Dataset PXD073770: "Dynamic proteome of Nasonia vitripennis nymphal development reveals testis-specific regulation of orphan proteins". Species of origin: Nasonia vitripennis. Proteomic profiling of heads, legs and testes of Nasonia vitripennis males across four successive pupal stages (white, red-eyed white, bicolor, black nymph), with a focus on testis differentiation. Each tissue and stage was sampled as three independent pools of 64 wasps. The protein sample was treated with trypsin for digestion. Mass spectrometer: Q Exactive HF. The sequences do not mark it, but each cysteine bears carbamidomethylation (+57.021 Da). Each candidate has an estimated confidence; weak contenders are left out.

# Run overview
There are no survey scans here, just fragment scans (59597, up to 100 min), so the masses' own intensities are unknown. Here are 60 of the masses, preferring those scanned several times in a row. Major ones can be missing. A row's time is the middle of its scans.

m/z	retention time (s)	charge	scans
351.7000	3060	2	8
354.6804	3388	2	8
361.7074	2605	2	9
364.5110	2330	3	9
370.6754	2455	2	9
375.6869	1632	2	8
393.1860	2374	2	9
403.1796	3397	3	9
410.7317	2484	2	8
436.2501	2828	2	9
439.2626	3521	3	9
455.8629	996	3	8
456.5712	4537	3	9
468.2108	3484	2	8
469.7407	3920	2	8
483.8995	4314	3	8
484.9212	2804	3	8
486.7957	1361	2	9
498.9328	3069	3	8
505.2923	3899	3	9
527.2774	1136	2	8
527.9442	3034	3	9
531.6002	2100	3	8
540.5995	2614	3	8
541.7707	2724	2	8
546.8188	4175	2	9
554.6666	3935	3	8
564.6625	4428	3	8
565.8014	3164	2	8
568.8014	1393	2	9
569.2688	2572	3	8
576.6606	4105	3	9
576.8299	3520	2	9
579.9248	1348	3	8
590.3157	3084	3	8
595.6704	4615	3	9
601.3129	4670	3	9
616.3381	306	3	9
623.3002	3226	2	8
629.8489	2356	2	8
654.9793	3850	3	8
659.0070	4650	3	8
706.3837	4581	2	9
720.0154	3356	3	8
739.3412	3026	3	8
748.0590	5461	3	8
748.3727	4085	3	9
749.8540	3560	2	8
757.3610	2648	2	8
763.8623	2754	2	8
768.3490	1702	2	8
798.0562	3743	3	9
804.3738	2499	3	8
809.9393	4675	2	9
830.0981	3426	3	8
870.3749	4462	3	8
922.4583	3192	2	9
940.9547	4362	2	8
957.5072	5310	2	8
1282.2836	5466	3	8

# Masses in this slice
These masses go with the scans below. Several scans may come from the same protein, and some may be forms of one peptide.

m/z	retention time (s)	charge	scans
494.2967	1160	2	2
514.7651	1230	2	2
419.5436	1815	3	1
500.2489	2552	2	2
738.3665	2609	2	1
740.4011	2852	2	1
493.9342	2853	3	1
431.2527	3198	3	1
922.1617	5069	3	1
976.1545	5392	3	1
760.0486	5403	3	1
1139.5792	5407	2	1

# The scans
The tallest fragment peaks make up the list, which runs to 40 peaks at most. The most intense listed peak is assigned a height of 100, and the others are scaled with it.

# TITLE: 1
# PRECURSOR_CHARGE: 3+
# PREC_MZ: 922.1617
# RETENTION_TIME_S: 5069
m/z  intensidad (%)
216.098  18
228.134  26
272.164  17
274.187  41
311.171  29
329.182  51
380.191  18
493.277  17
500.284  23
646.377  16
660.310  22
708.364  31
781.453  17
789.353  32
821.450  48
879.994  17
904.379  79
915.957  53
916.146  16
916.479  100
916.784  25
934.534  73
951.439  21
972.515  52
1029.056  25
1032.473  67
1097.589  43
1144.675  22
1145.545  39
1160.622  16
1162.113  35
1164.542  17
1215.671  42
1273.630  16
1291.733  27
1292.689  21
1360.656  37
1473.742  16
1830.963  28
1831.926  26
Ranking:
* INTIEHLLPLFLSQLKDECPEVR	very high, 99%
From: Protein phosphatase PP2A regulatory subunit A (100117468, A0A7M7G1J9)
Peak labels: 216.098 = NT internal, 228.134 = b2+, 274.187 = y2+, 311.171 = b3-H2O+, 329.182 = b3+, 380.191 = IEH internal, 493.277 = IEHL internal, 500.284 = y4+, 646.377 = b11++, 660.310 = y5+, 708.364 = b6+, 789.353 = y6+, 821.450 = b7+, 904.379 = y7+, 915.957 = y15++, 916.146 = p-H2O+++, 916.479 = p-NH3+++, 934.534 = b8+, 972.515 = y16++, 1029.056 = y17++, 1032.473 = y8+, 1097.589 = y18++, 1144.675 = b10+, 1145.545 = y9+, 1162.113 = y19++, 1273.630 = y10+, 1291.733 = b11+, 1360.656 = y11+, 1473.742 = y12+, 1830.963 = y15+

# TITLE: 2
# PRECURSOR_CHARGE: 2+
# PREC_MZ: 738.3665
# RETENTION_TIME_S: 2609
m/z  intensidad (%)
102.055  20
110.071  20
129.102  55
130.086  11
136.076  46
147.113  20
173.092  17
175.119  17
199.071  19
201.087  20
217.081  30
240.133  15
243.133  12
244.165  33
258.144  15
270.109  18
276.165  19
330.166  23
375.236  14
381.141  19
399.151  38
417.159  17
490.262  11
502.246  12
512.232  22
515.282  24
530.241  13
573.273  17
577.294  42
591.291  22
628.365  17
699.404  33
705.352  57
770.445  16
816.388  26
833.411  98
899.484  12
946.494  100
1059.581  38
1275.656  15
Ranking:
* EASELLQQSDVTR	high, 90%
From: Cullin-2 (100114184, A0A7M7Q3V9)
Peak labels: 102.055 = a1+, 173.092 = a2+, 175.119 = y1+, 199.071 = SE-H2O internal, 201.087 = b2+, 217.081 = SE internal, 243.133 = EL internal, 270.109 = b3-H2O+, 276.165 = y2+, 330.166 = SEL internal, 375.236 = y3+, 399.151 = b4-H2O+, 417.159 = b4+, 490.262 = y4+, 512.232 = b5-H2O+, 530.241 = b5+, 577.294 = y5+, 705.352 = y6+, 816.388 = y7-NH3+, 833.411 = y7+, 946.494 = y8+, 1059.581 = y9+, 1275.656 = y11+

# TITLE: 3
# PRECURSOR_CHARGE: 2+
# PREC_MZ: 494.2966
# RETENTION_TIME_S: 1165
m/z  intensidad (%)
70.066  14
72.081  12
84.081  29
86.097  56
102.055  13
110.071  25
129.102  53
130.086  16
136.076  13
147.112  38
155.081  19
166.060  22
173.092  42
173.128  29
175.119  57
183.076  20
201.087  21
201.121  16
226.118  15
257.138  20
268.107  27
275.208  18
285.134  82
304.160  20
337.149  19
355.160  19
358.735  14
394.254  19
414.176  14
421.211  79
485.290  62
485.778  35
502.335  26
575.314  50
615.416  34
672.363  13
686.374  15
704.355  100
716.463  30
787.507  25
Ranking:
* EAATLNLKK	very high, 99%
From: Protein phosphatase PP2A regulatory subunit A (100117468, A0A7M7G1J9)
Peak labels: 84.081 = K-NH3 immonium, 86.097 = L/I immonium, 102.055 = a1+, 129.102 = y1-H2O+, 130.086 = y1-NH3+, 147.112 = y1+, 173.092 = a2+, 183.076 = b2-H2O+, 201.087 = b2+, 275.208 = y2+, 355.160 = b4-H2O+, 358.735 = y6++, 394.254 = y7++, 485.290 = p-H2O++, 485.778 = p-NH3++, 502.335 = y4+, 615.416 = y5+, 716.463 = y6+, 787.507 = y7+

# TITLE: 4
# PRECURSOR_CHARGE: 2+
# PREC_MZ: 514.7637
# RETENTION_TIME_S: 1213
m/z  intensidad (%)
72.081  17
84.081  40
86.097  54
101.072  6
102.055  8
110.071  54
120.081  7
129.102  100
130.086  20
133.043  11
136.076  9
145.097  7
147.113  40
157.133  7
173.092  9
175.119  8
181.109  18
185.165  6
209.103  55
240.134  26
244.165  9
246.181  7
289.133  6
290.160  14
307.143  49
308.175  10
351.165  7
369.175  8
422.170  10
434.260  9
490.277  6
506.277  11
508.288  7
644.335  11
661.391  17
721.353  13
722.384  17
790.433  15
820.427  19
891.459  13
Ranking:
* HAVSLVDCK	very high, 99%
From: Cullin-2 (100114184, A0A7M7Q3V9)
Peak labels: 72.081 = V immonium, 84.081 = K-NH3 immonium, 86.097 = L/I immonium, 110.071 = H immonium, 129.102 = y1-H2O+, 130.086 = y1-NH3+, 133.043 = C(cam) immonium, 147.113 = y1+, 181.109 = a2+, 209.103 = b2+, 289.133 = y2-H2O+, 290.160 = b3-H2O+, 307.143 = y2+, 308.175 = b3+, 422.170 = y3+, 490.277 = b5-H2O+, 508.288 = b5+, 721.353 = y6+, 722.384 = b7+, 820.427 = y7+, 891.459 = y8+

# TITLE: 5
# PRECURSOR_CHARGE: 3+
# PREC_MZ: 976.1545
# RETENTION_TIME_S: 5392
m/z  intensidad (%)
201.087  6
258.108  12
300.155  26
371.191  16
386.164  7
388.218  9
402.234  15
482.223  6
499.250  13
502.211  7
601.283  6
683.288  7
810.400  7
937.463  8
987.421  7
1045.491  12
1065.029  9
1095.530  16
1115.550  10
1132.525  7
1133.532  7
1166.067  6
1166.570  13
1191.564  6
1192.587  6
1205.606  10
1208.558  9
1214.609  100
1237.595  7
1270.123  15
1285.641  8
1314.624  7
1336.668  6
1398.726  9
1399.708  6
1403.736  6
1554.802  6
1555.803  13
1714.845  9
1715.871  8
Ranking:
* LGEAQPTTSDVICGVIESFVRVEEYK	high, 90%
From: Cullin-2 (100114184, A0A7M7Q3V9)
Peak labels: 201.087 = EA internal, 258.108 = GEA internal, 300.155 = b3+, 371.191 = b4+, 386.164 = GEAQ internal, 482.223 = b5-NH3+, 499.250 = b5+, 502.211 = PTTSD internal, 601.283 = PTTSDV internal, 1065.029 = y18++, 1115.550 = y19++, 1166.067 = y20++, 1166.570 = y20++ iso1, 1205.606 = y21-H2O++, 1214.609 = y21++, 1270.123 = y22-NH3++, 1285.641 = y10+, 1398.726 = y11+, 1554.802 = y13+, 1714.845 = y14+

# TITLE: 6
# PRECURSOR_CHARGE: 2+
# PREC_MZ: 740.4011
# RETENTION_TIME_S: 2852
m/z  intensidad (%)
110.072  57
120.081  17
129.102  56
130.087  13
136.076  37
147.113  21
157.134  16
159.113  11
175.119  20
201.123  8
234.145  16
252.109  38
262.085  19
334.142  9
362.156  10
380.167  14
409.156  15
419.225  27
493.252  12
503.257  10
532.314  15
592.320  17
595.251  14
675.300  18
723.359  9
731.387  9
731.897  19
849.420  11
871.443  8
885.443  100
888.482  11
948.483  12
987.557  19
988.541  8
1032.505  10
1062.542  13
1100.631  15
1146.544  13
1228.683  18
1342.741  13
Ranking:
* HNQLVQEVLGQSK	very high, 99%
From: Cullin-2 (100114184, A0A7M7Q3V9)
Peak labels: 110.072 = H immonium, 129.102 = y1-H2O+, 130.087 = y1-NH3+, 147.113 = y1+, 234.145 = y2+, 252.109 = b2+, 362.156 = b3-H2O+, 380.167 = b3+, 419.225 = y4+, 493.252 = b4+, 532.314 = y5+, 592.320 = b5+, 731.387 = p-H2O++, 849.420 = b7+, 871.443 = y8-NH3+, 888.482 = y8+, 948.483 = b8+, 987.557 = y9+, 1100.631 = y10+, 1228.683 = y11+, 1342.741 = y12+

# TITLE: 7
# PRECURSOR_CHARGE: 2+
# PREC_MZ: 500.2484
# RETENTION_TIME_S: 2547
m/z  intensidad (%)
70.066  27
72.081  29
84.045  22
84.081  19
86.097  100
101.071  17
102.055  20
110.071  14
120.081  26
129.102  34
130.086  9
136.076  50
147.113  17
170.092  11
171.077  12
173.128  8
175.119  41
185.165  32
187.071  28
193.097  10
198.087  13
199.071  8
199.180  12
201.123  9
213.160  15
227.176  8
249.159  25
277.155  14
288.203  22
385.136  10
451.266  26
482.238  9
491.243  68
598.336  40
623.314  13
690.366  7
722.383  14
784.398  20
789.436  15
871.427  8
Ranking:
* QSGEFYLR	very high, 99%
From: Cullin-2 (100114184, A0A7M7Q3V9)
Peak labels: 84.045 = E-H2O immonium, 86.097 = L/I immonium, 101.071 = a1+, 102.055 = E immonium, 120.081 = F immonium, 136.076 = Y immonium, 175.119 = y1+, 187.071 = GE internal, 198.087 = b2-H2O+, 199.071 = b2-NH3+, 249.159 = YL-CO internal, 277.155 = YL internal, 288.203 = y2+, 385.136 = b4-NH3+, 451.266 = y3+, 491.243 = p-H2O++, 598.336 = y4+, 784.398 = y6+, 871.427 = y7+

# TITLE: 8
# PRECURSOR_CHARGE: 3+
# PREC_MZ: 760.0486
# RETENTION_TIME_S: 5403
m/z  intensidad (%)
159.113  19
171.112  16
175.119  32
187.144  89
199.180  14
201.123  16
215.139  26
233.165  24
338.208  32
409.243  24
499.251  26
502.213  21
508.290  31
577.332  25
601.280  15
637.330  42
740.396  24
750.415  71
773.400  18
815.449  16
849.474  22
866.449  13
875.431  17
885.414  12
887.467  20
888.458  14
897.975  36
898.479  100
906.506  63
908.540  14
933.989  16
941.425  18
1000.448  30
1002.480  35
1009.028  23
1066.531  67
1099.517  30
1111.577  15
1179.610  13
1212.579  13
Against scan 5, the neutral mass is about 648.32 Da lighter. Recurring here: scan 5's b5+. Shifted by that mass: that scan's y10+ to 637.330 (y5+ here), y11+ to 750.415 (y6+ here), y14+ to 1066.531 (y9+ here).
Ranking:
* LGEAQPTTSDVICGVIESFVR	very high, 99%
From: Cullin-2 (100114184, A0A7M7Q3V9)
Peak labels: 171.112 = b2+, 175.119 = y1+, 499.251 = b5+, 502.213 = PTTSD internal, 508.290 = y4+, 601.280 = PTTSDV internal, 637.330 = y5+, 750.415 = y6+, 849.474 = y7+, 885.414 = b9+, 906.506 = y8+, 1000.448 = b10+, 1066.531 = y9+, 1099.517 = b11+, 1179.610 = y10+

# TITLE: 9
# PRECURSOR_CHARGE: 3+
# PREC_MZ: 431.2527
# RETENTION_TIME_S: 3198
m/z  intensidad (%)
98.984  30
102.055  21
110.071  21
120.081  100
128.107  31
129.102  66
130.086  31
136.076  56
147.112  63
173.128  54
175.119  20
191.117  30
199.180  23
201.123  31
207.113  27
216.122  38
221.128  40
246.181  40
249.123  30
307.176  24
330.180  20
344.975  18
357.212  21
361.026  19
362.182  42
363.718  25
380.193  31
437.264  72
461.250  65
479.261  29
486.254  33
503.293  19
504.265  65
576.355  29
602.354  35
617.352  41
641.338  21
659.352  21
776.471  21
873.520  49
Ranking:
* VTFAPSIGMIKK	high, 90%
From: Cullin-2 (100114184, A0A7M7Q3V9)
Peak labels: 120.081 = F immonium, 129.102 = y1-H2O+, 130.086 = y1-NH3+, 147.112 = y1+, 173.128 = a2+, 201.123 = b2+, 330.180 = b3-H2O+, 437.264 = y8++, 576.355 = y5+, 776.471 = y7+, 873.520 = y8+
Probable co-eluting peptide: ELHVPTLEEVK, 3+, precursor 431.91. Ions: 246.181 = y2+, 380.193 = b3+, 479.261 = b4+, 504.265 = y4+, 617.352 = y5+

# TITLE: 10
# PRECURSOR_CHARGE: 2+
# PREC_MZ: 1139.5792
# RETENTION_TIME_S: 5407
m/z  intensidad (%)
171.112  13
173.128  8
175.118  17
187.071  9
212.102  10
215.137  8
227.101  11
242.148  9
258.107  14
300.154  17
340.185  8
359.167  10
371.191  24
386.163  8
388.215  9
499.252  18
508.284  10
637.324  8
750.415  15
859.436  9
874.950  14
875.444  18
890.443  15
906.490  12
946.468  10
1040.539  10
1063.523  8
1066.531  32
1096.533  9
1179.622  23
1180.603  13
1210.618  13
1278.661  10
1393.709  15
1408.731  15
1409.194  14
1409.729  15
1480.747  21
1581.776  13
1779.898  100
Same neutral mass as scan 8, in a different charge state and at about the same time. The peaks in common include that scan's b5+, y1+, y4+, y5+, y6+, y8+, y9+ and y10+.
Ranking:
* LGEAQPTTSDVICGVIESFVR	high, 90%
From: Cullin-2 (100114184, A0A7M7Q3V9)
Peak labels: 171.112 = b2+, 175.118 = y1+, 187.071 = GE internal, 258.107 = GEA internal, 300.154 = b3+, 371.191 = b4+, 386.163 = GEAQ internal, 499.252 = b5+, 508.284 = y4+, 637.324 = y5+, 750.415 = y6+, 890.443 = y16++, 906.490 = y8+, 1066.531 = y9+, 1179.622 = y10+, 1393.709 = y12+, 1480.747 = y13+, 1581.776 = y14+, 1779.898 = y16+

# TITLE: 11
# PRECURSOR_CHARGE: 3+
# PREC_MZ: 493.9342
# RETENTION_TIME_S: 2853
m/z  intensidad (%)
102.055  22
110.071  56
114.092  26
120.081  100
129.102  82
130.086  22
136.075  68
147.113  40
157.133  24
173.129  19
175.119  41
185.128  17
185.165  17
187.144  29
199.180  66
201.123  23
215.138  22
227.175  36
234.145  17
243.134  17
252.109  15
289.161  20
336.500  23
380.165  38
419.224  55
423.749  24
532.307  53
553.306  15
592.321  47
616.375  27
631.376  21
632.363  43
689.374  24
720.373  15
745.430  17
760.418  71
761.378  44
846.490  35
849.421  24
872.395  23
The same neutral mass as scan 6, in a different charge state and at about the same time. Shared peaks include that scan's b2+, b3+, b5+, b7+, y1+, y2+, y4+ and y5+.
Ranking:
* HNQLVQEVLGQSK	very high, 99%
From: Cullin-2 (100114184, A0A7M7Q3V9)
Peak labels: 102.055 = E immonium, 110.071 = H immonium, 129.102 = y1-H2O+, 130.086 = y1-NH3+, 147.113 = y1+, 234.145 = y2+, 252.109 = b2+, 380.165 = b3+, 419.224 = y4+, 532.307 = y5+, 592.321 = b5+, 631.376 = y6+, 720.373 = b6+, 760.418 = y7+, 849.421 = b7+

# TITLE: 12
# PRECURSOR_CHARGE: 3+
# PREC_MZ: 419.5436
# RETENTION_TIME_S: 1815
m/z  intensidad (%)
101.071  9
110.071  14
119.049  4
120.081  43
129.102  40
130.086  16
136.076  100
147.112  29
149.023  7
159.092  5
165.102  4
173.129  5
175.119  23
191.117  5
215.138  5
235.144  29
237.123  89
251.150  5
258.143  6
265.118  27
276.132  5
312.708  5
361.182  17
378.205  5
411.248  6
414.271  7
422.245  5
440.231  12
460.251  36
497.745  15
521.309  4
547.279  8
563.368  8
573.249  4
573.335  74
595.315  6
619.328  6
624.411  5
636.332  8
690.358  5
Ranking:
* YVDDKDVFQK	very high, 99%
From: Cullin-2 (100114184, A0A7M7Q3V9)
Peak labels: 101.071 = Q immonium, 120.081 = F immonium, 129.102 = y1-H2O+, 130.086 = y1-NH3+, 136.076 = Y immonium, 147.112 = y1+, 235.144 = a2+, 258.143 = y2-NH3+, 440.231 = y7++, 497.745 = y8++, 521.309 = y4+, 547.279 = y9++, 636.332 = y5+
Probable co-eluting peptide: TYLVGER, 2+, precursor 419.23. Ions: 175.119 = y1+, 265.118 = b2+, 361.182 = y3+, 378.205 = b3+, 460.251 = y4+, 573.335 = y5+

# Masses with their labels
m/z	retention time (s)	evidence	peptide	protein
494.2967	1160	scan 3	EAATLNLKK	Protein phosphatase PP2A regulatory subunit A (A0A7M7G1J9)
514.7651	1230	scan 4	HAVSLVDCK	Cullin-2 (A0A7M7Q3V9)
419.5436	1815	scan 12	YVDDKDVFQK	Cullin-2 (A0A7M7Q3V9)
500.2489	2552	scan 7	QSGEFYLR	Cullin-2 (A0A7M7Q3V9)
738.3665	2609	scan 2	EASELLQQSDVTR	Cullin-2 (A0A7M7Q3V9)
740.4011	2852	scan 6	HNQLVQEVLGQSK	Cullin-2 (A0A7M7Q3V9)
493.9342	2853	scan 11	HNQLVQEVLGQSK	Cullin-2 (A0A7M7Q3V9)
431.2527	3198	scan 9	VTFAPSIGMIKK	Cullin-2 (A0A7M7Q3V9)
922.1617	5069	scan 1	INTIEHLLPLFLSQLKDECPEVR	Protein phosphatase PP2A regulatory subunit A (A0A7M7G1J9)
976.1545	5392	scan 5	LGEAQPTTSDVICGVIESFVRVEEYK	Cullin-2 (A0A7M7Q3V9)
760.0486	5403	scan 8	LGEAQPTTSDVICGVIESFVR	Cullin-2 (A0A7M7Q3V9)
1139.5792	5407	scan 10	LGEAQPTTSDVICGVIESFVR	Cullin-2 (A0A7M7Q3V9)

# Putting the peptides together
- Scans 1 and 3: 2 peptides of Protein phosphatase PP2A regulatory subunit A (100117468, A0A7M7G1J9). These scans cover residues 361-383 and 462-470 of its 590 residues.
- Scans 2, 4, 5, 6, 7, 8, 9, 10, 11 and 12: 8 peptides of Cullin-2 (100114184, A0A7M7Q3V9). These scans cover residues 175-200, 219-239, 430-439, 621-629 and 703-727 of its 752 residues.